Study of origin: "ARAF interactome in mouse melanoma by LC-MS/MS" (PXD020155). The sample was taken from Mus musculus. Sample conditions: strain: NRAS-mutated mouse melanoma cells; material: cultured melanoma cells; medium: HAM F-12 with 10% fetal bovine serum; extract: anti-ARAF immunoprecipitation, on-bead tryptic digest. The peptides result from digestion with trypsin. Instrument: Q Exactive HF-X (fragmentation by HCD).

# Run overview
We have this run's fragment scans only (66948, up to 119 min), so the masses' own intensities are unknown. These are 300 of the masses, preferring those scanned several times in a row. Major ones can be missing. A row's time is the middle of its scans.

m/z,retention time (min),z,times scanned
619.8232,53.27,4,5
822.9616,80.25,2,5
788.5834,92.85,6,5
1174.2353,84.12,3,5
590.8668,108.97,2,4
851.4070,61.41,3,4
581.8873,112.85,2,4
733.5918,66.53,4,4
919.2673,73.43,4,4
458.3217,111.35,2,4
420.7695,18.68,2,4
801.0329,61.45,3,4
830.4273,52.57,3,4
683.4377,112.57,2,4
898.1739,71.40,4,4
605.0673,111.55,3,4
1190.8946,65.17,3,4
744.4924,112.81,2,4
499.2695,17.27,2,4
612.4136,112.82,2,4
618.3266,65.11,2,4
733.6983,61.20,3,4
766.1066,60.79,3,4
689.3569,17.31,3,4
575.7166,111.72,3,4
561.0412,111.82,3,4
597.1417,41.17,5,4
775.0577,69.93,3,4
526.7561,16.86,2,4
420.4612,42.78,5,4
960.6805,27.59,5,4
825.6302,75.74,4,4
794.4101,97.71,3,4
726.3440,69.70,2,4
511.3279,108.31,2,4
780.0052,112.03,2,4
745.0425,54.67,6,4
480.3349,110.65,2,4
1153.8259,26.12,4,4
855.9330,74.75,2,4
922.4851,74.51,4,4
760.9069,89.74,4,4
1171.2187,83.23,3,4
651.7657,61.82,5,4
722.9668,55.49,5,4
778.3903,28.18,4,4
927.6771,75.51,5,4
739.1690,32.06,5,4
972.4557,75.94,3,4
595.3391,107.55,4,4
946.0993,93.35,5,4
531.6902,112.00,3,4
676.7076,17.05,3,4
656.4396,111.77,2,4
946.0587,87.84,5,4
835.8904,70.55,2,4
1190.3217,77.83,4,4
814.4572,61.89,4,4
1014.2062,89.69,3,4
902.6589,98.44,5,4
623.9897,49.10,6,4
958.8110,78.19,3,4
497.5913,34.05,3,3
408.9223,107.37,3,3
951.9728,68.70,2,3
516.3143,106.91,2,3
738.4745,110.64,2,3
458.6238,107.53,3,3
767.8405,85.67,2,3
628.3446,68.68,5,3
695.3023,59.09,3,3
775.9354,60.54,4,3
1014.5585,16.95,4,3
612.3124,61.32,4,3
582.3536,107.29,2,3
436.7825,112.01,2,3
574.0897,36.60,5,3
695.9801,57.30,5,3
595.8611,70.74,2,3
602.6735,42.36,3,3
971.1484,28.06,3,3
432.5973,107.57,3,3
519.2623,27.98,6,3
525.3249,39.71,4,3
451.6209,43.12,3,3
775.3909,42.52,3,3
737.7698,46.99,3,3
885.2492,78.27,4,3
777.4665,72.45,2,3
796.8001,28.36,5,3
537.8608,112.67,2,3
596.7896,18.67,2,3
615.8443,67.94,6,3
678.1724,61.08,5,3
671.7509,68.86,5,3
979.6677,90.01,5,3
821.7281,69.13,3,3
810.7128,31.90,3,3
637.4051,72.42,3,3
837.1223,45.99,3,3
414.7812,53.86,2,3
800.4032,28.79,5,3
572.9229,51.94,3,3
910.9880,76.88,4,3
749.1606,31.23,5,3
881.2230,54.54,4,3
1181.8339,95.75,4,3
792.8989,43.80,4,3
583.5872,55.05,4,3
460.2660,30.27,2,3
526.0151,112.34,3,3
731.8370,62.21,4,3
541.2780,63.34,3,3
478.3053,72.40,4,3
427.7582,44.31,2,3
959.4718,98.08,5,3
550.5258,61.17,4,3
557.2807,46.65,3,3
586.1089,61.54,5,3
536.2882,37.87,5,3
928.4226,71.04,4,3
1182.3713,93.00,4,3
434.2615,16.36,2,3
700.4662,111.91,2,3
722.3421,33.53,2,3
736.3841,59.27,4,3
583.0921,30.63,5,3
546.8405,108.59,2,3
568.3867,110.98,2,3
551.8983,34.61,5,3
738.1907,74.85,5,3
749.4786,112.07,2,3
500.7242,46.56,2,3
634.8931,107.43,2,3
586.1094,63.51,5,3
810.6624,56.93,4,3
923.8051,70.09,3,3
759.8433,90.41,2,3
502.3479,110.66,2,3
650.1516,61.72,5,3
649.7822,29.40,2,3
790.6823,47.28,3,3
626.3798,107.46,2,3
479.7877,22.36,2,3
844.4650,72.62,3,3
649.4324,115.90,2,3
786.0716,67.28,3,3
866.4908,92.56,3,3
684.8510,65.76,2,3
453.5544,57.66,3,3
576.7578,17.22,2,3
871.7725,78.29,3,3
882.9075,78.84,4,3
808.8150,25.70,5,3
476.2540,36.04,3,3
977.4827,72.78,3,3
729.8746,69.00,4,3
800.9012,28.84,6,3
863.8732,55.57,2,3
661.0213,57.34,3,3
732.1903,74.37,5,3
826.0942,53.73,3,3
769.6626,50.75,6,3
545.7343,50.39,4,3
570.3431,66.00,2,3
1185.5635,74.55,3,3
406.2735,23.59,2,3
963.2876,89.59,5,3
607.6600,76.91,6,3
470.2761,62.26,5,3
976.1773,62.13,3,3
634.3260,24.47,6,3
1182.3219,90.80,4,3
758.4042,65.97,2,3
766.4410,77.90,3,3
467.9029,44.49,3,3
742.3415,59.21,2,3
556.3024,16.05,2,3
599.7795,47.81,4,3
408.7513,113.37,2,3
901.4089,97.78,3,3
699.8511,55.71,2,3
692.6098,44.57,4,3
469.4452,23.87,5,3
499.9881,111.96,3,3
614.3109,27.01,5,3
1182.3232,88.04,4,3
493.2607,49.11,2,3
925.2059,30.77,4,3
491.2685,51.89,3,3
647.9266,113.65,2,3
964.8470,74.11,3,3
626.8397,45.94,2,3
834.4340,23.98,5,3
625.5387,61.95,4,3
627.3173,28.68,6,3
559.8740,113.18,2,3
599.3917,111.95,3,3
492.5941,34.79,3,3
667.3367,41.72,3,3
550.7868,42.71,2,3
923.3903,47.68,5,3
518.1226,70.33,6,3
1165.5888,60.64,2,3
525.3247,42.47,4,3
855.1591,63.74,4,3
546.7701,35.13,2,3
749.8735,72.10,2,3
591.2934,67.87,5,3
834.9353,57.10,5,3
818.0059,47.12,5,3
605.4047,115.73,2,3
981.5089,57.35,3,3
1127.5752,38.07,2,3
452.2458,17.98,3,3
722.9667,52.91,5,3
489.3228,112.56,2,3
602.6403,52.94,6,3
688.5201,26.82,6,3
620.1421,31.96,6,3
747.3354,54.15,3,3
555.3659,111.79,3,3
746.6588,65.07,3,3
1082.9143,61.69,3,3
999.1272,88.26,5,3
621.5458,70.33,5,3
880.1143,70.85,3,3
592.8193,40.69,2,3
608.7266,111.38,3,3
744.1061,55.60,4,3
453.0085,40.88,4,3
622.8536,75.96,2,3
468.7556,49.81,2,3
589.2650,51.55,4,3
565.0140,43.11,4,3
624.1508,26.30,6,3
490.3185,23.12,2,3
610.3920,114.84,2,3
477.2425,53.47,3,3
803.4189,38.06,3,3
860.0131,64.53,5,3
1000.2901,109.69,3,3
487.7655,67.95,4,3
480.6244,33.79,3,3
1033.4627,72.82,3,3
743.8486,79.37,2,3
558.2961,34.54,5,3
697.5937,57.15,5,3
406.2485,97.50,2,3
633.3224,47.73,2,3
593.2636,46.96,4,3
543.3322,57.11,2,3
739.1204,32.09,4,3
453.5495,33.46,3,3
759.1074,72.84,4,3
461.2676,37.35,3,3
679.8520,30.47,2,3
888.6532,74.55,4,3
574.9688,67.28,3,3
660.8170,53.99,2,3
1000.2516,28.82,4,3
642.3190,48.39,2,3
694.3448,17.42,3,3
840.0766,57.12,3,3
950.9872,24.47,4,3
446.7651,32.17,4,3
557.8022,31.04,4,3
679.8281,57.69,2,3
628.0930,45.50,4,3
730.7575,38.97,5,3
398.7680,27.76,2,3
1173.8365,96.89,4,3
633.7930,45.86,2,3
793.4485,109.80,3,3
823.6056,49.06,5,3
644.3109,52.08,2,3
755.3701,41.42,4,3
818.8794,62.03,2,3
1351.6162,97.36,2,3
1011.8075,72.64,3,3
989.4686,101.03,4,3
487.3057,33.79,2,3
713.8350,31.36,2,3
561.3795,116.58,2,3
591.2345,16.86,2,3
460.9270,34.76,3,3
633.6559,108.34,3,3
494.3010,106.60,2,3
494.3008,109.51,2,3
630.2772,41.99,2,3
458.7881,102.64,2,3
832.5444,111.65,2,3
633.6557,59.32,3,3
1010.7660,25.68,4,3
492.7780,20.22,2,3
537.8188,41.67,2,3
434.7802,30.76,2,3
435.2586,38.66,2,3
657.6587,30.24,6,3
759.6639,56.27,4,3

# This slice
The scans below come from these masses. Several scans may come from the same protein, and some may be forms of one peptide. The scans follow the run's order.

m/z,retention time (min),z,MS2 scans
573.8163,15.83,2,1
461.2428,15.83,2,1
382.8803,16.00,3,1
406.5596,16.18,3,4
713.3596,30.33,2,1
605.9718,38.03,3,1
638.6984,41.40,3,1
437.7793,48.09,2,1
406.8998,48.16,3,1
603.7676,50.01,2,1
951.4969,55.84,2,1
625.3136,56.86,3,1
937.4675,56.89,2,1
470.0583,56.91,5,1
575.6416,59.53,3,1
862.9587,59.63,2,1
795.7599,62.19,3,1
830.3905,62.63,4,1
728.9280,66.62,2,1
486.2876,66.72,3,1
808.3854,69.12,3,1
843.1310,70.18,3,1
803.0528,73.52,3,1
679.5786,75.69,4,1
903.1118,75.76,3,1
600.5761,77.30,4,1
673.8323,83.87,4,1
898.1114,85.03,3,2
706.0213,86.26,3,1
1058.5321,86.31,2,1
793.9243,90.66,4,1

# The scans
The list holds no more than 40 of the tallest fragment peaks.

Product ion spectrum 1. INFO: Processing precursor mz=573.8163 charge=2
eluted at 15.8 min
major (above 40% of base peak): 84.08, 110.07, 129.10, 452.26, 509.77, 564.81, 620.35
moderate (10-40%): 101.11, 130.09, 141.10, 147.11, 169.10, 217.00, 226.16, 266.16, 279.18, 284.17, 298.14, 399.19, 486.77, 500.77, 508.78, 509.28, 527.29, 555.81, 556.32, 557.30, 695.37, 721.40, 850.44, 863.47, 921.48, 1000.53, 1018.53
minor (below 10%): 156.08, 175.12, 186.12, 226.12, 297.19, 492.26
Proposed peptide: KPAETPAPAHK
Conf.: firm
Competing matches: -
Assignments: 84.08 (imm(K-NH3)), 101.11 (a(1)), 110.07 (imm(H)), 129.10 (y(1)-H2O), 130.09 (y(1)-NH3), 141.10 (internal PA-CO), 147.11 (y(1)), 169.10 (internal PA), 226.16 (b(2)), 266.16 (y(2)-H2O), 279.18 (b(3)-H2O), 284.17 (y(2)), 297.19 (b(3)), 298.14 (internal PAE), 399.19 (internal PAET), 452.26 (y(4)), 492.26 (b(10)-NH3^2), 500.77 (b(10)^2), 509.28 (b(5)-H2O), 509.77 (y(10)^2), 527.29 (b(5)), 564.81 (p-H2O^2), 620.35 (y(6)), 695.37 (b(7)), 721.40 (y(7)), 850.44 (y(8)), 863.47 (b(9)), 921.48 (y(9)), 1000.53 (b(10)), 1018.53 (y(10))

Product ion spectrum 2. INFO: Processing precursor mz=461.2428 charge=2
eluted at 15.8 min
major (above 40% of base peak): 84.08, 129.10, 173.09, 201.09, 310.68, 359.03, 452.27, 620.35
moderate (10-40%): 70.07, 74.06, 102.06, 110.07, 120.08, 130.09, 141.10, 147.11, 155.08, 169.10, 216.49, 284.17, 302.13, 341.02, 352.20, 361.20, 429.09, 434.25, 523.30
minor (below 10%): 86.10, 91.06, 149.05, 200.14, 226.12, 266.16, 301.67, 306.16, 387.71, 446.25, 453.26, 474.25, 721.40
Compared with scan 1, this peptide measures about 225.15 Da lighter. Recurring here: scan 1's y(1), y(2), y(4), y(6) and y(7). Moved by the same mass: scan 1's b(5) to 302.13 (b(3) here).
Proposed peptide: AETPAPAHK
Conf.: firm
Competing matches: -
Assignments: 70.07 (imm(P)), 74.06 (imm(T)), 84.08 (imm(K-NH3)), 102.06 (imm(E)), 110.07 (imm(H)), 129.10 (y(1)-H2O), 130.09 (y(1)-NH3), 141.10 (internal PA-CO), 147.11 (y(1)), 169.10 (internal PA), 173.09 (a(2)), 201.09 (b(2)), 266.16 (y(2)-H2O), 284.17 (y(2)), 302.13 (b(3)), 306.16 (internal PAH), 310.68 (y(6)^2), 352.20 (y(7)-H2O^2), 361.20 (y(7)^2), 452.27 (y(4)), 474.25 (internal PAPAH), 523.30 (y(5)), 620.35 (y(6)), 721.40 (y(7))

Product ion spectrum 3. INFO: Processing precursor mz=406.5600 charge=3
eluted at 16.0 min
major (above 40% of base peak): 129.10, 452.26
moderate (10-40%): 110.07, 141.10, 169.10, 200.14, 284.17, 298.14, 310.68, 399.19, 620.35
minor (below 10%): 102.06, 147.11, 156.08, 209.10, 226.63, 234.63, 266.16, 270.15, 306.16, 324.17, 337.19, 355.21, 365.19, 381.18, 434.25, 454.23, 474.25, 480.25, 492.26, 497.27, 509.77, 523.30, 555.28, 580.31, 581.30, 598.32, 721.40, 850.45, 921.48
Against scan 1, the neutral mass is about 71.04 Da heavier. Recurring here: scan 1's y(1), y(2), y(4), y(6), y(7), y(8), y(9) and y(10)^2. Shifted by that mass: that scan's b(5) to 598.32 (b(6) here).
Proposed peptide: AKPAETPAPAHK
Conf.: firm
Competing matches: -
Assignments: 102.06 (imm(E)), 110.07 (imm(H)), 129.10 (y(1)-H2O), 141.10 (internal PA-CO), 147.11 (y(1)), 169.10 (internal PA), 200.14 (b(2)), 209.10 (internal AH), 226.63 (y(4)^2), 266.16 (y(2)-H2O), 270.15 (internal TPA), 284.17 (y(2)), 298.14 (internal PAE), 306.16 (internal PAH), 310.68 (y(6)^2), 337.19 (internal PAPA), 355.21 (y(3)), 399.19 (internal PAET), 434.25 (y(4)-H2O), 452.26 (y(4)), 474.25 (internal PAPAH), 480.25 (b(5)-NH3), 497.27 (b(5)), 509.77 (y(10)^2), 523.30 (y(5)), 580.31 (b(6)-H2O), 598.32 (b(6)), 620.35 (y(6)), 721.40 (y(7)), 850.45 (y(8)), 921.48 (y(9))

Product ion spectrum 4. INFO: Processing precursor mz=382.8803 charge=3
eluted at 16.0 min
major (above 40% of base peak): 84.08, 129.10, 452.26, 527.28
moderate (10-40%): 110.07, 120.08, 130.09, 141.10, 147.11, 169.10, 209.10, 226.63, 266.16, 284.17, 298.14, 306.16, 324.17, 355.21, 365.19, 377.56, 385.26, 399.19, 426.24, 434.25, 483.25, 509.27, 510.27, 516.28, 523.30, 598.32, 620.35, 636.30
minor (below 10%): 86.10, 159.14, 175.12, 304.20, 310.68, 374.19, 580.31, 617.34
Same neutral mass as scan 1, in a different charge state and at about the same time. Shared peaks include scan 1's b(5), y(1), y(2), y(4) and y(6).
Proposed peptide: KPAETPAPAHK
Conf.: firm
Competing matches: -
Assignments: 84.08 (imm(K-NH3)), 110.07 (imm(H)), 129.10 (y(1)-H2O), 130.09 (y(1)-NH3), 141.10 (internal PA-CO), 147.11 (y(1)), 169.10 (internal PA), 209.10 (internal AH), 226.63 (y(4)^2), 266.16 (y(2)-H2O), 284.17 (y(2)), 298.14 (internal PAE), 306.16 (internal PAH), 310.68 (y(6)^2), 355.21 (y(3)), 399.19 (internal PAET), 426.24 (b(4)), 434.25 (y(4)-H2O), 452.26 (y(4)), 509.27 (b(5)-H2O), 523.30 (y(5)), 527.28 (b(5)), 620.35 (y(6))

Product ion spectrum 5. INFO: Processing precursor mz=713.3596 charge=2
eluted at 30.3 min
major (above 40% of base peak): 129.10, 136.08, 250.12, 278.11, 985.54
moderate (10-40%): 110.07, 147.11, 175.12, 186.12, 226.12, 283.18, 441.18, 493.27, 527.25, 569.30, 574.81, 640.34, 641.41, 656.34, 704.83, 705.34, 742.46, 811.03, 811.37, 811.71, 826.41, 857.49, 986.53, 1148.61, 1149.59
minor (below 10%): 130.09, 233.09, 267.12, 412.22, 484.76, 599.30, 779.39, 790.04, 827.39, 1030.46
Proposed peptide: NYYQDTPKQIR
Conf.: firm
Competing matches: -
Assignments: 136.08 (imm(Y)), 175.12 (y(1)), 250.12 (a(2)), 278.11 (b(2)), 441.18 (b(3)), 484.76 (y(8)-NH3^2), 493.27 (y(8)^2), 574.81 (y(9)^2), 641.41 (y(5)), 656.34 (y(10)^2), 742.46 (y(6)), 857.49 (y(7)), 985.54 (y(8)), 1148.61 (y(9))

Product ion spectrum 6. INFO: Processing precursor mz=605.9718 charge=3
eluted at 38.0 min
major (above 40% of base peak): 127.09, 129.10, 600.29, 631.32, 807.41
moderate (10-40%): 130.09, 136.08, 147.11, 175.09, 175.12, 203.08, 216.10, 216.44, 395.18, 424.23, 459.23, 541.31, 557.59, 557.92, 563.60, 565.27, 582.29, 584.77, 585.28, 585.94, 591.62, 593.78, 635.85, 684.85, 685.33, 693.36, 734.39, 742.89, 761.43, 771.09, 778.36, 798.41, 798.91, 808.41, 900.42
Proposed peptide: AMEVDTEERPRDLVR
Conf.: good
Competing matches: -
Assignments: 175.09 (a(2)), 175.12 (y(1)), 203.08 (b(2)), 582.29 (y(14)^3), 600.29 (p-NH3^3), 635.85 (y(10)^2), 684.85 (y(11)-NH3^2), 693.36 (y(11)^2), 734.39 (y(12)-NH3^2), 742.89 (y(12)^2), 798.41 (y(13)-H2O^2), 798.91 (y(13)-NH3^2), 807.41 (y(13)^2)

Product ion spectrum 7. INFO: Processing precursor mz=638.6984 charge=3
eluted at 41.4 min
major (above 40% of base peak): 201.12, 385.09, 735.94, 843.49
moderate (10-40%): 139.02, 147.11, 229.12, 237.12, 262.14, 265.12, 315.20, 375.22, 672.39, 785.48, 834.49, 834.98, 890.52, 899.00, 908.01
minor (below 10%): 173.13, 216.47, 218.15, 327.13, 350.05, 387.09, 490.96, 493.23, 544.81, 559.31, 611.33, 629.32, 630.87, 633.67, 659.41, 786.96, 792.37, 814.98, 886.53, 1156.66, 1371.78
Proposed peptide: VEGGTPLFTLRKTGAAPAK
Conf.: good
Competing matches: -
Assignments: 147.11 (y(1)), 201.12 (a(2)), 218.15 (y(2)), 229.12 (b(2)), 315.20 (y(3)), 630.87 (y(12)^2), 735.94 (y(14)^2), 814.98 (y(16)^2), 834.49 (y(17)-H2O^2), 834.98 (y(17)-H2O^2 M+1), 843.49 (y(17)^2), 899.00 (y(18)-H2O^2), 908.01 (y(18)^2)

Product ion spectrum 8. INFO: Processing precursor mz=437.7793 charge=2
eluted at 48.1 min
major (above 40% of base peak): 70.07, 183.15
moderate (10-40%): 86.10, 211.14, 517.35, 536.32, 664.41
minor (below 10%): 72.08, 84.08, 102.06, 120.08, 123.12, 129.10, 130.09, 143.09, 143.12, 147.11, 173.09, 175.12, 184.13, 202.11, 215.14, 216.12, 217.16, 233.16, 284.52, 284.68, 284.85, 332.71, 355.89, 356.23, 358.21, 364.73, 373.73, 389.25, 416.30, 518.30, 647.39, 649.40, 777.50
Proposed peptide: PLFTLRK
Conf.: good
Competing matches: -
Assignments: 70.07 (imm(P)), 84.08 (imm(K-NH3)), 86.10 (imm(L/I)), 120.08 (imm(F)), 129.10 (y(1)-H2O), 130.09 (y(1)-NH3), 147.11 (y(1)), 183.15 (a(2)), 211.14 (b(2)), 215.14 (internal TL), 332.71 (y(5)^2), 358.21 (b(3)), 364.73 (b(6)^2), 389.25 (y(6)^2), 416.30 (y(3)), 517.35 (y(4)), 647.39 (y(5)-NH3), 664.41 (y(5)), 777.50 (y(6))

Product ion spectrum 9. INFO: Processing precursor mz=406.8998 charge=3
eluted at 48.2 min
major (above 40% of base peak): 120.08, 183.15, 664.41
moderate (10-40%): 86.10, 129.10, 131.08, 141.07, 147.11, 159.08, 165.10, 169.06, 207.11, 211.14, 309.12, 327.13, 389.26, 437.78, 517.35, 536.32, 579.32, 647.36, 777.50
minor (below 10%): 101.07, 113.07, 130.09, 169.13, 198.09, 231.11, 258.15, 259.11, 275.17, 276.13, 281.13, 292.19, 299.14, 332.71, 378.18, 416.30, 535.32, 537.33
Compared with scan 8, the neutral mass is about 344.13 Da heavier. The peaks in common include that scan's y(1), y(3), y(4), y(5), y(5)^2, y(6) and y(6)^2.
Proposed peptide: EGGTPLFTLRK
Conf.: firm
Competing matches: -
Assignments: 86.10 (imm(L/I)), 120.08 (imm(F)), 129.10 (y(1)-H2O), 130.09 (y(1)-NH3), 147.11 (y(1)), 159.08 (a(2)), 169.06 (b(2)-H2O), 183.15 (internal PL-CO), 211.14 (internal PL), 327.13 (b(4)-H2O), 332.71 (y(5)^2), 389.26 (y(6)^2), 416.30 (y(3)), 437.78 (y(7)^2), 517.35 (y(4)), 536.32 (y(10)-H2O^2), 664.41 (y(5)), 777.50 (y(6))

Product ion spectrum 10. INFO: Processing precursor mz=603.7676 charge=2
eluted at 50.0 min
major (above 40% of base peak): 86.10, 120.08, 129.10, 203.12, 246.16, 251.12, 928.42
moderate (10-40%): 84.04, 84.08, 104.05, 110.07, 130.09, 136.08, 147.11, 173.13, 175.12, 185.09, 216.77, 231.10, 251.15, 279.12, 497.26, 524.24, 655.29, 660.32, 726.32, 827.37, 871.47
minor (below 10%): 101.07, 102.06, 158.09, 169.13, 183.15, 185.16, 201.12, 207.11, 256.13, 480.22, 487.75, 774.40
Proposed peptide: FMTTAMYDAR
Conf.: firm
Competing matches: -
Assignments: 104.05 (imm(M)), 120.08 (imm(F)), 136.08 (imm(Y)), 158.09 (y(1)-NH3), 175.12 (y(1)), 246.16 (y(2)), 251.12 (a(2)), 279.12 (b(2)), 524.24 (y(4)), 655.29 (y(5)), 726.32 (y(6)), 827.37 (y(7)), 928.42 (y(8))

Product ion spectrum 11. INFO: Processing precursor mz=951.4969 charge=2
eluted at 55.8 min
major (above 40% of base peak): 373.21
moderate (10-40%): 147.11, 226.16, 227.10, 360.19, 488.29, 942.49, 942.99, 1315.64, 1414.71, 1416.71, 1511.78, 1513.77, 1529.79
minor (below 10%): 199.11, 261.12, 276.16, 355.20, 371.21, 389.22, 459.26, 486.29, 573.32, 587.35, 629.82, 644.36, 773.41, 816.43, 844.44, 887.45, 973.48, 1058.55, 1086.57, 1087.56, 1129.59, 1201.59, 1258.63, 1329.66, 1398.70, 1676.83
Proposed peptide: KPYVVNDLEAEASLPEK
Conf.: firm
Competing matches: -
Assignments: 147.11 (y(1)), 199.11 (internal PE-CO), 226.16 (b(2)), 227.10 (internal PE), 261.12 (internal PY), 276.16 (y(2)), 355.20 (y(3)-H2O), 360.19 (internal PYV), 371.21 (b(3)-H2O), 373.21 (y(3)), 389.22 (b(3)), 459.26 (internal PYVV), 486.29 (y(4)), 488.29 (b(4)), 573.32 (y(5)), 587.35 (b(5)), 629.82 (b(11)^2), 644.36 (y(6)), 773.41 (y(7)), 816.43 (b(7)), 844.44 (y(8)), 887.45 (y(16)^2), 942.49 (p-H2O^2), 942.99 (p-NH3^2), 973.48 (y(9)), 1058.55 (b(9)), 1086.57 (y(10)), 1129.59 (b(10)), 1201.59 (y(11)), 1258.63 (b(11)), 1315.64 (y(12)), 1329.66 (b(12)), 1398.70 (b(13)-H2O), 1414.71 (y(13)), 1416.71 (b(13)), 1511.78 (b(14)-H2O), 1513.77 (y(14)), 1529.79 (b(14)), 1676.83 (y(15))

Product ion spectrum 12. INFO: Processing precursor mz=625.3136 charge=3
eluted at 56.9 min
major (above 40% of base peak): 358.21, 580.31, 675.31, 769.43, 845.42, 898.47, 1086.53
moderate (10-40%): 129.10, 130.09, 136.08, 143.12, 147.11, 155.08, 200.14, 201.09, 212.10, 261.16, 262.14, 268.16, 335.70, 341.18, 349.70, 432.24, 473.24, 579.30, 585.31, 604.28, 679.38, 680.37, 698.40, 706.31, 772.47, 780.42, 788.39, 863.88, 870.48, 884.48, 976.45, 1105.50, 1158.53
Proposed peptide: SVRQNLAEMGLAMDPNK
Conf.: firm
Competing matches: -
Assignments: 129.10 (y(1)-H2O), 130.09 (y(1)-NH3), 147.11 (y(1)), 201.09 (internal AE), 212.10 (internal PN), 261.16 (y(2)), 341.18 (y(3)-NH3), 349.70 (b(6)^2), 358.21 (y(3)), 473.24 (y(4)), 585.31 (b(5)), 604.28 (y(5)), 675.31 (y(6)), 698.40 (b(6)), 769.43 (b(7)), 788.39 (y(7)), 845.42 (y(8)), 870.48 (a(8)), 898.47 (b(8)), 976.45 (y(9)), 1086.53 (b(10)), 1105.50 (y(10)), 1158.53 (y(11)-H2O)

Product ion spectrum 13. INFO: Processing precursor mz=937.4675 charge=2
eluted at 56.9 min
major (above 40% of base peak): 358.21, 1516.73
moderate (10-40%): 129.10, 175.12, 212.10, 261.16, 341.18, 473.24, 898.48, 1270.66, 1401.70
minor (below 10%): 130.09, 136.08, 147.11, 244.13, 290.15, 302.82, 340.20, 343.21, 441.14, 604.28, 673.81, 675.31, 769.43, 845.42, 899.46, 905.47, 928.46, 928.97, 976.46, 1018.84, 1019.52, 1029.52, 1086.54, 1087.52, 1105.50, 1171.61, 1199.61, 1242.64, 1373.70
The same neutral mass as scan 12, in a different charge state and at about the same time. Recurring here: that scan's y(2), y(3), y(4), y(5), y(6), y(8), y(9) and y(10).
Proposed peptide: SVRQNLAEMGLAMDPNK
Conf.: firm
Competing matches: -
Assignments: 129.10 (y(1)-H2O), 130.09 (y(1)-NH3), 147.11 (y(1)), 212.10 (internal PN), 244.13 (y(2)-NH3), 261.16 (y(2)), 340.20 (y(3)-H2O), 341.18 (y(3)-NH3), 343.21 (b(3)), 358.21 (y(3)), 473.24 (y(4)), 604.28 (y(5)), 675.31 (y(6)), 769.43 (b(7)), 845.42 (y(8)), 898.48 (b(8)), 928.46 (p-H2O^2), 928.97 (p-H2O^2 M+1), 976.46 (y(9)), 1029.52 (b(9)), 1086.54 (b(10)), 1105.50 (y(10)), 1199.61 (b(11)), 1270.66 (b(12)), 1373.70 (a(13)), 1401.70 (b(13)), 1516.73 (b(14))

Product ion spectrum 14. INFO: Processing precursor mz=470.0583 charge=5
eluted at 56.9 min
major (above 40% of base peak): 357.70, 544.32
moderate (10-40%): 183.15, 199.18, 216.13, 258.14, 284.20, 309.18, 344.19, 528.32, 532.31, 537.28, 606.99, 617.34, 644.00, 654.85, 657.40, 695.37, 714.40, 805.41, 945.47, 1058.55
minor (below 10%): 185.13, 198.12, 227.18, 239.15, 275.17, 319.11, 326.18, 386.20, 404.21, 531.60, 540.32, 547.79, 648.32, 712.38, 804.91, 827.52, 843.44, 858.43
Proposed peptide: ALSKQPLWNHLLSYYKEQK
Conf.: firm
Competing matches: -
Assignments: 185.13 (b(2)), 258.14 (y(2)-NH3), 275.17 (y(2)), 326.18 (internal SKQ-H2O), 344.19 (internal SKQ), 386.20 (y(3)-H2O), 404.21 (y(3)), 528.32 (b(5)), 532.31 (y(4)), 606.99 (y(14)^3), 648.32 (internal PLWNH), 654.85 (y(10)^2), 695.37 (y(5)), 804.91 (y(12)^2), 805.41 (y(12)^2 M+1), 858.43 (y(6)), 945.47 (y(7)), 1058.55 (y(8))

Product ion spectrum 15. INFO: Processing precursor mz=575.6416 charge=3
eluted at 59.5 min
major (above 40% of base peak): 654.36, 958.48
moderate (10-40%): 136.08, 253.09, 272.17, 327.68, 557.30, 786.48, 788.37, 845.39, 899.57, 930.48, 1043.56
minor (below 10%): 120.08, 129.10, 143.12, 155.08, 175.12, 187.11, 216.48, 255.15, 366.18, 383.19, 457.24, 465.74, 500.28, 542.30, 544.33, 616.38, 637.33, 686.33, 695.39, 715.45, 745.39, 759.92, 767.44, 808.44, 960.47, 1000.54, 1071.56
Proposed peptide: GIRSQMDGLIPGVEPR
Conf.: firm
Competing matches: -
Assignments: 143.12 (a(2)), 155.08 (internal PG), 175.12 (y(1)), 255.15 (y(2)-NH3), 272.17 (y(2)), 327.68 (y(6)^2), 383.19 (internal PGVE), 500.28 (y(4)), 542.30 (b(5)), 557.30 (y(5)), 637.33 (y(6)-NH3), 654.36 (y(6)), 767.44 (y(7)), 788.37 (b(7)), 845.39 (b(8)), 930.48 (a(9)), 958.48 (b(9)), 1043.56 (a(10)), 1071.56 (b(10))

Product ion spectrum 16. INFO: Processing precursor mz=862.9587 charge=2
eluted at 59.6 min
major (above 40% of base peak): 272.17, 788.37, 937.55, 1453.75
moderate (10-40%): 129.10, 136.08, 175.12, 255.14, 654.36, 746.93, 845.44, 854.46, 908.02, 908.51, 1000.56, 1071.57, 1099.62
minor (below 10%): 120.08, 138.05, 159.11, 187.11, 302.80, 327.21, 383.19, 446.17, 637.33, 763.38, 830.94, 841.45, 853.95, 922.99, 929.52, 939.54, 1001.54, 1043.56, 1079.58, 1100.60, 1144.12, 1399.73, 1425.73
Same neutral mass as scan 15, in a different charge state and at about the same time. Shared peaks include that scan's b(7), b(10), y(1), y(2) and y(6).
Proposed peptide: GIRSQMDGLIPGVEPR
Conf.: good
Competing matches: -
Assignments: 175.12 (y(1)), 255.14 (y(2)-NH3), 272.17 (y(2)), 327.21 (b(3)), 383.19 (internal PGVE), 637.33 (y(6)-NH3), 654.36 (y(6)), 788.37 (b(7)), 853.95 (p-H2O^2), 937.55 (y(9)), 1043.56 (a(10)), 1071.57 (b(10)), 1453.75 (b(14))

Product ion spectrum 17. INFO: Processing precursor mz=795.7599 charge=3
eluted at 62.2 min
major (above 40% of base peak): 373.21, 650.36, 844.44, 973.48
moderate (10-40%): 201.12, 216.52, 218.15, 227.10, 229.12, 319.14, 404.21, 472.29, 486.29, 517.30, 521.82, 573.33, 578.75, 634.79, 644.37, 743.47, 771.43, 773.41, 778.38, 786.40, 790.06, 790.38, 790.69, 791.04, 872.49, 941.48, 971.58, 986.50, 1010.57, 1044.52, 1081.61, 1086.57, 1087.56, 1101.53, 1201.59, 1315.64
Against scan 11, this peptide measures about 483.28 Da heavier. Shared peaks include that scan's y(5), y(6), y(7), y(8), y(9), y(10), y(11) and y(12). Moved by the same mass: scan 11's b(3) to 872.49 (b(7) here), b(4) to 971.58 (b(8) here).
Proposed peptide: DLVRKPYVVNDLEAEASLPEK
Conf.: firm
Competing matches: -
Assignments: 201.12 (a(2)), 227.10 (internal PE), 229.12 (b(2)), 373.21 (y(3)), 486.29 (y(4)), 573.33 (y(5)), 644.37 (y(6)), 650.36 (b(11)^2), 771.43 (b(13)^2), 773.41 (y(7)), 844.44 (y(8)), 872.49 (b(7)), 941.48 (b(17)-H2O^2), 971.58 (b(8)), 973.48 (y(9)), 1086.57 (y(10)), 1201.59 (y(11)), 1315.64 (y(12))

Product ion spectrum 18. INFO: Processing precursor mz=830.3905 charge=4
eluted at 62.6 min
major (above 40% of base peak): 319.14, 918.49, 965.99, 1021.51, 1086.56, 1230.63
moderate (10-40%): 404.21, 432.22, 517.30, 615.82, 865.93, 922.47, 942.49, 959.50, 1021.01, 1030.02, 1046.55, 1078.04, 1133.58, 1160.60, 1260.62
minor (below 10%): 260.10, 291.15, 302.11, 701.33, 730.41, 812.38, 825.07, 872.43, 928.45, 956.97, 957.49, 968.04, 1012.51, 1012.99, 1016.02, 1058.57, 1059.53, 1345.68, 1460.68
Proposed peptide: IKAEVEEEMEEEEAEEEQVVEEEPTVKK
Conf.: tentative
Competing matches: -
Assignments: 872.43 (y(15)^2), 928.45 (b(8)), 942.49 (y(8)-NH3), 959.50 (y(8)), 1058.57 (y(9))

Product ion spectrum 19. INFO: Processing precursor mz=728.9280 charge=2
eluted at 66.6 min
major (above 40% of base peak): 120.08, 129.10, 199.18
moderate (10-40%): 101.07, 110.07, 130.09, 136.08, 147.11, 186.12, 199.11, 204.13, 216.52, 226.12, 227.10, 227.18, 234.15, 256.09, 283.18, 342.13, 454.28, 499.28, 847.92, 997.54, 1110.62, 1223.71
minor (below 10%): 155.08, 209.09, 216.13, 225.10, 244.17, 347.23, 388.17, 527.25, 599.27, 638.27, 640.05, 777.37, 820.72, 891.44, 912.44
Proposed peptide: GSLARAALQELLSK
Conf.: good
Competing matches: -
Assignments: 101.07 (imm(Q)), 129.10 (y(1)-H2O), 130.09 (y(1)-NH3), 147.11 (y(1)), 216.13 (y(2)-H2O), 234.15 (y(2)), 347.23 (y(3)), 499.28 (b(10)^2), 997.54 (b(10)), 1110.62 (b(11)), 1223.71 (b(12))

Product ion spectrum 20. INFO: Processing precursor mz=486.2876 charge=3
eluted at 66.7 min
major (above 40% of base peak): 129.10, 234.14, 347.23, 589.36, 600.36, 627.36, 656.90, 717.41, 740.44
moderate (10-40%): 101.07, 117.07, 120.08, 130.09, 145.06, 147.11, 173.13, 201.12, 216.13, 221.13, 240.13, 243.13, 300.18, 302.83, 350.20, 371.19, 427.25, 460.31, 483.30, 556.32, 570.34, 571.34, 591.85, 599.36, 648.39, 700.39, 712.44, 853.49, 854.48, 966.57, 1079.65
The same neutral mass as scan 19, at another charge and at about the same time. Shared peaks include that scan's y(1), y(2) and y(3).
Proposed peptide: GSLARAALQELLSK
Conf.: firm
Competing matches: -
Assignments: 101.07 (imm(Q)), 117.07 (a(2)), 129.10 (y(1)-H2O), 130.09 (y(1)-NH3), 145.06 (b(2)), 147.11 (y(1)), 173.13 (internal SL-CO), 201.12 (internal SL), 216.13 (y(2)-H2O), 234.14 (y(2)), 240.13 (b(3)-H2O), 243.13 (internal EL), 347.23 (y(3)), 350.20 (y(6)-H2O^2), 371.19 (internal LQE), 460.31 (y(4)), 556.32 (b(6)), 571.34 (y(5)-H2O), 589.36 (y(5)), 591.85 (y(11)-NH3^2), 599.36 (a(7)), 600.36 (y(11)^2), 627.36 (b(7)), 648.39 (y(12)-NH3^2), 656.90 (y(12)^2), 700.39 (y(6)-NH3), 712.44 (a(8)), 717.41 (y(6)), 740.44 (b(8))

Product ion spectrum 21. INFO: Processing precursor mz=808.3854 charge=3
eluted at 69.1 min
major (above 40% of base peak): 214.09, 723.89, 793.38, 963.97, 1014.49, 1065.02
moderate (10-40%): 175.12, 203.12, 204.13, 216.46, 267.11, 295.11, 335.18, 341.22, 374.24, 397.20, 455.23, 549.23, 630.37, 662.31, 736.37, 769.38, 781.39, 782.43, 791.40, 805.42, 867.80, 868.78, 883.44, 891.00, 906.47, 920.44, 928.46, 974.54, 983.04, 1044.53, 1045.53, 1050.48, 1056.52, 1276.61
Proposed peptide: FM[Oxidation]TTAMYDAREAIIPGSVYDR
Conf.: good
Competing matches: -
Assignments: 175.12 (y(1)), 295.11 (b(2)), 397.20 (y(7)^2), 723.89 (y(13)^2), 793.38 (y(7)), 906.47 (y(8)), 928.46 (y(16)^2), 963.97 (y(17)^2), 1014.49 (y(18)^2), 1065.02 (y(19)^2)

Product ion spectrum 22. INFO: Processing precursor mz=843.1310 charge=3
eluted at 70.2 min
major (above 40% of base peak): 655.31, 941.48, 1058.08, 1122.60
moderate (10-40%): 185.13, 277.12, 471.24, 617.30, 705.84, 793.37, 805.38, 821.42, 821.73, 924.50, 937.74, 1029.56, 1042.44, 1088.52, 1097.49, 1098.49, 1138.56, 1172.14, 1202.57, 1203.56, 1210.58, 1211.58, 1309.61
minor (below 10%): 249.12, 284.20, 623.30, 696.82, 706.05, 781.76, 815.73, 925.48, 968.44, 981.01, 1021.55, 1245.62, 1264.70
Proposed peptide: ALVEGPLNNLRESLMQFSKPRK
Conf.: good
Competing matches: -
Assignments: 185.13 (b(2)), 284.20 (b(3)), 781.76 (y(20)^3), 924.50 (y(15)^2), 1029.56 (y(17)^2), 1058.08 (y(18)^2), 1122.60 (y(19)^2), 1172.14 (y(20)^2)

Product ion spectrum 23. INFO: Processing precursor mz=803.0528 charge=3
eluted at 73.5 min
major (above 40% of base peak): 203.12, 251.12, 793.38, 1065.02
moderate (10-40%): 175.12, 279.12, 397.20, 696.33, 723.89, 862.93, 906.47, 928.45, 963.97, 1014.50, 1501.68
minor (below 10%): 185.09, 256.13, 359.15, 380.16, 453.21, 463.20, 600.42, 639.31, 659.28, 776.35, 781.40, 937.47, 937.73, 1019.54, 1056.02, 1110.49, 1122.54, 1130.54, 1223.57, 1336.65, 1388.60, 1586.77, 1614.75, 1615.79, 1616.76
Against scan 21, the neutral mass is about 16.00 Da lighter. Shared peaks include that scan's y(1), y(7), y(7)^2, y(8), y(13)^2, y(17)^2, y(18)^2 and y(19)^2. Moved by the same mass: scan 21's b(2) to 279.12.
Proposed peptide: FMTTAMYDAREAIIPGSVYDR
Conf.: firm
Competing matches: -
Assignments: 175.12 (y(1)), 251.12 (a(2)), 279.12 (b(2)), 380.16 (b(3)), 397.20 (y(7)^2), 453.21 (y(3)), 463.20 (b(4)-H2O), 639.31 (y(5)), 659.28 (b(11)^2), 696.33 (y(6)), 723.89 (y(13)^2), 776.35 (y(7)-NH3), 781.40 (y(14)^2), 793.38 (y(7)), 862.93 (y(15)^2), 906.47 (y(8)), 963.97 (y(17)^2), 1014.50 (y(18)^2), 1019.54 (y(9)), 1056.02 (y(19)-H2O^2), 1065.02 (y(19)^2), 1130.54 (y(20)^2), 1388.60 (b(12)), 1501.68 (b(13)), 1586.77 (a(14)), 1614.75 (b(14))

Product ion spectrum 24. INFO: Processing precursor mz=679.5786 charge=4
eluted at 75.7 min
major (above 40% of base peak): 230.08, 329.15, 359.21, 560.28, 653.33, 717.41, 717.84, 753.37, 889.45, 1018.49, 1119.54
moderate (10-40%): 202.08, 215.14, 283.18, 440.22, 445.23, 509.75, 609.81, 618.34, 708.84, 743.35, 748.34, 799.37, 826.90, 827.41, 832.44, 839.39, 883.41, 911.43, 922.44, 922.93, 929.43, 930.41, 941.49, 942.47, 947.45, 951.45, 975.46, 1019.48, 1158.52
Proposed peptide: unassigned

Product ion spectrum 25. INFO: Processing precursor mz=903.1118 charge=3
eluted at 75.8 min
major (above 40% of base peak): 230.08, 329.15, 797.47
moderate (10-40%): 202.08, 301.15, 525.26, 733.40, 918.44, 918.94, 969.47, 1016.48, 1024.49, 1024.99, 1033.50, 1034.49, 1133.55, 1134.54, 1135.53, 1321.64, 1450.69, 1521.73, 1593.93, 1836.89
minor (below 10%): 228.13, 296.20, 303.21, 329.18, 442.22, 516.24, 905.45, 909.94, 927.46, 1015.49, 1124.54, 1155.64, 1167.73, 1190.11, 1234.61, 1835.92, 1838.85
Proposed peptide: NDVITVQTPAFAESVTEGDVRW[Oxidation]EK
Conf.: fair
Competing matches: -
Assignments: 202.08 (a(2)), 228.13 (internal VQ), 230.08 (b(2)), 301.15 (a(3)), 329.15 (b(3)), 329.18 (internal TVQ), 442.22 (b(4)), 516.24 (internal PAFAE), 525.26 (b(5)-H2O), 733.40 (y(5)), 905.45 (y(7)), 909.94 (y(16)-H2O^2), 918.94 (y(16)^2), 969.47 (y(17)^2), 1016.48 (y(8)-H2O), 1024.49 (y(18)-H2O^2), 1024.99 (y(18)-NH3^2), 1033.50 (y(18)^2), 1034.49 (y(8)), 1124.54 (y(20)-H2O^2), 1133.55 (y(20)^2), 1135.53 (y(9)), 1190.11 (y(21)^2), 1234.61 (y(10)), 1321.64 (y(11)), 1450.69 (y(12)), 1521.73 (y(13)), 1836.89 (y(16))

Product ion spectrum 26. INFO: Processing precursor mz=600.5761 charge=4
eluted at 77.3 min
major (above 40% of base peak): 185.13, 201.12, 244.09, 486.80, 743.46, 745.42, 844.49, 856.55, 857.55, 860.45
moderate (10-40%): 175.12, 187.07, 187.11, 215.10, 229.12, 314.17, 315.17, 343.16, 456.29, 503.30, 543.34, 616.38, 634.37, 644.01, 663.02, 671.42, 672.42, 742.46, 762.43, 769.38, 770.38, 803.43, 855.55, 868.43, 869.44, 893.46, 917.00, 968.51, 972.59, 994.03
Relative to scan 22, this peptide measures about 128.10 Da lighter. Recurring here: that scan's b(2). Moved by the same mass, divided by the ion's charge: that scan's y(15)^2 to 860.45 (y(14)^2 here), y(18)^2 to 994.03 (y(17)^2 here).
Proposed peptide: ALVEGPLNNLRESLMQFSKPR
Conf.: firm
Competing matches: -
Assignments: 175.12 (y(1)), 185.13 (b(2)), 634.37 (y(5)), 644.01 (y(16)^3), 663.02 (y(17)^3), 762.43 (y(6)), 803.43 (y(13)^2), 860.45 (y(14)^2), 893.46 (y(7)), 917.00 (y(15)^2), 994.03 (y(17)^2)
Looks chimeric with: DAGVIAGLNVLR (2+, m/z 599.35): 187.07 (b(2)), 244.09 (b(3)), 343.16 (b(4)), 671.42 (y(6)), 742.46 (y(7))

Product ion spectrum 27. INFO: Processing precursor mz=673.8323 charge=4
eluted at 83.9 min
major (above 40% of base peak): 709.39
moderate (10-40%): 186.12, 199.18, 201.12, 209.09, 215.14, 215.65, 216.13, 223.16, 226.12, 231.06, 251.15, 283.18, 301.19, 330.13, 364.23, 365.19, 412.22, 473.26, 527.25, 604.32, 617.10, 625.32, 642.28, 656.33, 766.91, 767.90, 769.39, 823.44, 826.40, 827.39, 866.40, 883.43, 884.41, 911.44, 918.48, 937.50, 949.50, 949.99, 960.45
Proposed peptide: no reliable match

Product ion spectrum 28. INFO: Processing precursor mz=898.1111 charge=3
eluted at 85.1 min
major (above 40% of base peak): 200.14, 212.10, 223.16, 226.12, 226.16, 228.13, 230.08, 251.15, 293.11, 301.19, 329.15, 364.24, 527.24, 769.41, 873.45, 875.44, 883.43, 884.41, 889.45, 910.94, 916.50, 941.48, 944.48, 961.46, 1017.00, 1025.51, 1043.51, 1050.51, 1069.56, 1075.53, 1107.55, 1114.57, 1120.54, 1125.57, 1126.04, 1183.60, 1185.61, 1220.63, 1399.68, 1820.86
Proposed peptide: NDVITVQ[Deamidated]TPAFAESVTEGDVRWEK
Conf.: tentative
Competing matches: NDVITVQTPAFAESVTEGDVRWEK isolated at M+1 [speculative]
The extra dalton could be deamidation or an isotope peak.
Assignments (first sequence): 230.08 (b(2)), 329.15 (b(3)), 889.45 (y(7)), 910.94 (y(16)^2), 961.46 (y(17)^2), 1075.53 (y(19)^2), 1126.04 (y(20)^2), 1820.86 (y(16))

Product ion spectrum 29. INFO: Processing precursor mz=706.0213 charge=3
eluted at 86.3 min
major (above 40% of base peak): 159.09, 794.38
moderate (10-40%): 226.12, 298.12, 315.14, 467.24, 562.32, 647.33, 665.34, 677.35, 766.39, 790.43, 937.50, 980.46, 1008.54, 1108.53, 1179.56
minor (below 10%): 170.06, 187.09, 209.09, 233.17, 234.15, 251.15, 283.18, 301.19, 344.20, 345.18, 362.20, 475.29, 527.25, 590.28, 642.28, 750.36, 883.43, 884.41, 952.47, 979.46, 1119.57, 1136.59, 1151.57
Proposed peptide: RFYPTEWQAFIDSLQSK
Conf.: firm
Competing matches: -
Assignments: 159.09 (imm(W)), 234.15 (y(2)), 315.14 (internal WQ), 344.20 (y(3)-H2O), 345.18 (y(3)-NH3), 362.20 (y(3)), 467.24 (b(3)), 475.29 (y(4)), 562.32 (y(5)), 590.28 (b(9)^2), 647.33 (b(5)-H2O), 665.34 (b(5)), 677.35 (y(6)), 766.39 (a(6)), 790.43 (y(7)), 794.38 (b(6)), 937.50 (y(8)), 952.47 (a(7)), 980.46 (b(7)), 1008.54 (y(9)), 1108.53 (b(8)), 1119.57 (y(10)-NH3), 1136.59 (y(10)), 1151.57 (a(9)), 1179.56 (b(9))

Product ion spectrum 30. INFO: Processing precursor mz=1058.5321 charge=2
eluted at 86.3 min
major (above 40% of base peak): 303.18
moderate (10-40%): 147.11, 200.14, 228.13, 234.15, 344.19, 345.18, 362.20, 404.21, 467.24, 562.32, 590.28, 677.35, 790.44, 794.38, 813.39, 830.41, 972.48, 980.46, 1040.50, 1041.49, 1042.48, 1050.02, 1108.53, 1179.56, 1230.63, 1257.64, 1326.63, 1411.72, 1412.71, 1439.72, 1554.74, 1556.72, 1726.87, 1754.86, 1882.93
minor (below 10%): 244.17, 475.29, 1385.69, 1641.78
The same neutral mass as scan 29, at another charge and at about the same time. Shared peaks include that scan's b(9), b(9)^2, y(2), y(3), y(4), y(5), y(6) and y(7).
Proposed peptide: RFYPTEWQAFIDSLQSK
Conf.: firm
Competing matches: -
Assignments: 147.11 (y(1)), 234.15 (y(2)), 344.19 (y(3)-H2O), 345.18 (y(3)-NH3), 362.20 (y(3)), 467.24 (b(3)), 475.29 (y(4)), 562.32 (y(5)), 590.28 (b(9)^2), 677.35 (y(6)), 790.44 (y(7)), 794.38 (b(6)), 980.46 (b(7)), 1050.02 (p-NH3^2), 1108.53 (b(8)), 1179.56 (b(9)), 1326.63 (b(10)), 1411.72 (a(11)), 1412.71 (a(11) M+1), 1439.72 (b(11)), 1554.74 (b(12)), 1641.78 (b(13)), 1726.87 (a(14)), 1754.86 (b(14)), 1882.93 (b(15))

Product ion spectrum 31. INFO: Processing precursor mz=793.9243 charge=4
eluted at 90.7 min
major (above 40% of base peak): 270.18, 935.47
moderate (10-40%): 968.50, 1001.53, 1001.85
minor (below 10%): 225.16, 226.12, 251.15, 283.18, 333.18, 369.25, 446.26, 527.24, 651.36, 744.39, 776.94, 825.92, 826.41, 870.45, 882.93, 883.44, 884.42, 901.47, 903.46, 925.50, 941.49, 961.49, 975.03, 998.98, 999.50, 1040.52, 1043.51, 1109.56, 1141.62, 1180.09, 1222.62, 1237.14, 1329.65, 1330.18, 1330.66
Proposed peptide: GLVVPVIRNVETMNYADIERTINELGEK
Conf.: good
Competing matches: -
Assignments: 270.18 (b(3)), 333.18 (y(3)), 369.25 (b(4)), 446.26 (y(4)), 651.36 (y(11)^2), 744.39 (y(13)^2), 825.92 (y(14)^2), 870.45 (b(16)-NH3^2), 882.93 (y(15)^2), 935.47 (y(24)^3), 968.50 (y(25)^3), 998.98 (y(17)^2), 1001.53 (y(26)^3)

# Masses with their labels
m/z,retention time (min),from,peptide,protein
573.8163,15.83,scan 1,KPAETPAPAHK,Dlst
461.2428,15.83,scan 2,AETPAPAHK,Dlst
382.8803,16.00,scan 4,KPAETPAPAHK,Dlst
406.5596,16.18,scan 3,AKPAETPAPAHK,Dlst
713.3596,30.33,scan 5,NYYQDTPKQIR,Nop16
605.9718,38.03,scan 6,AMEVDTEERPRDLVR,Nop16
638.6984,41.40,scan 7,VEGGTPLFTLRKTGAAPAK,Dlst
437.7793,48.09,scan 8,PLFTLRK,Dlst
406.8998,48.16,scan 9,EGGTPLFTLRK,Dlst
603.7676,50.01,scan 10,FMTTAMYDAR,Upf1
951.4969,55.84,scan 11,KPYVVNDLEAEASLPEK,Nop16
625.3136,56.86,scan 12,SVRQNLAEMGLAMDPNK,Nop16
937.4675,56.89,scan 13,SVRQNLAEMGLAMDPNK,Nop16
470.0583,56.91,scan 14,ALSKQPLWNHLLSYYKEQK,Upf1
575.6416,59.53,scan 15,GIRSQMDGLIPGVEPR,Nop58
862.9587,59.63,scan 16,GIRSQMDGLIPGVEPR,Nop58
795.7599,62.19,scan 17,DLVRKPYVVNDLEAEASLPEK,Nop16
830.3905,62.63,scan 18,IKAEVEEEMEEEEAEEEQVVEEEPTVKK (uncertain),"Nop58, if the peptide is right"
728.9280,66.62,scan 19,GSLARAALQELLSK,Rps25
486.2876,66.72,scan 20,GSLARAALQELLSK,Rps25
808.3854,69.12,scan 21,FM[Oxidation]TTAMYDAREAIIPGSVYDR,Upf1
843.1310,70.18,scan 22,ALVEGPLNNLRESLMQFSKPRK,Upf1
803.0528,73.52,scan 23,FMTTAMYDAREAIIPGSVYDR,Upf1
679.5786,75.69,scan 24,unassigned,-
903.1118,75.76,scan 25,NDVITVQTPAFAESVTEGDVRW[Oxidation]EK (uncertain),"Dlst, if the peptide is right"
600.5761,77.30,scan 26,ALVEGPLNNLRESLMQFSKPR,Upf1
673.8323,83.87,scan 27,unassigned,-
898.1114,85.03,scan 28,NDVITVQ[Deamidated]TPAFAESVTEGDVRWEK (only a guess),"Dlst, if the peptide is right"
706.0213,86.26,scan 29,RFYPTEWQAFIDSLQSK,Nop16
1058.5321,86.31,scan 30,RFYPTEWQAFIDSLQSK,Nop16
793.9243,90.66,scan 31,GLVVPVIRNVETMNYADIERTINELGEK,Dlst

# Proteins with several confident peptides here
- Scans 1, 2, 3, 4, 7, 8, 9 and 31: 7 peptides of Dihydrolipoyllysine-residue succinyltransferase component of 2-oxoglutarate dehydrogenase complex, mitochondrial (Dlst, Q9D2G2). These scans cover residues 135-165 and 327-354 of its 454 residues. Scans 25 and 28 may belong here too.
- Scans 5, 6, 11, 12, 13, 17, 29 and 30: 6 peptides of Nucleolar protein 16 (Nop16, Q9CPT5). These scans cover residues 48-64, 75-106, 139-149 and 157-173 of its 178 residues.
- Scans 10, 14, 21, 22, 23 and 26: 5 peptides of Regulator of nonsense transcripts 1 (Upf1, Q9EPU0). These scans cover residues 884-924 and 935-955 of its 1124 residues.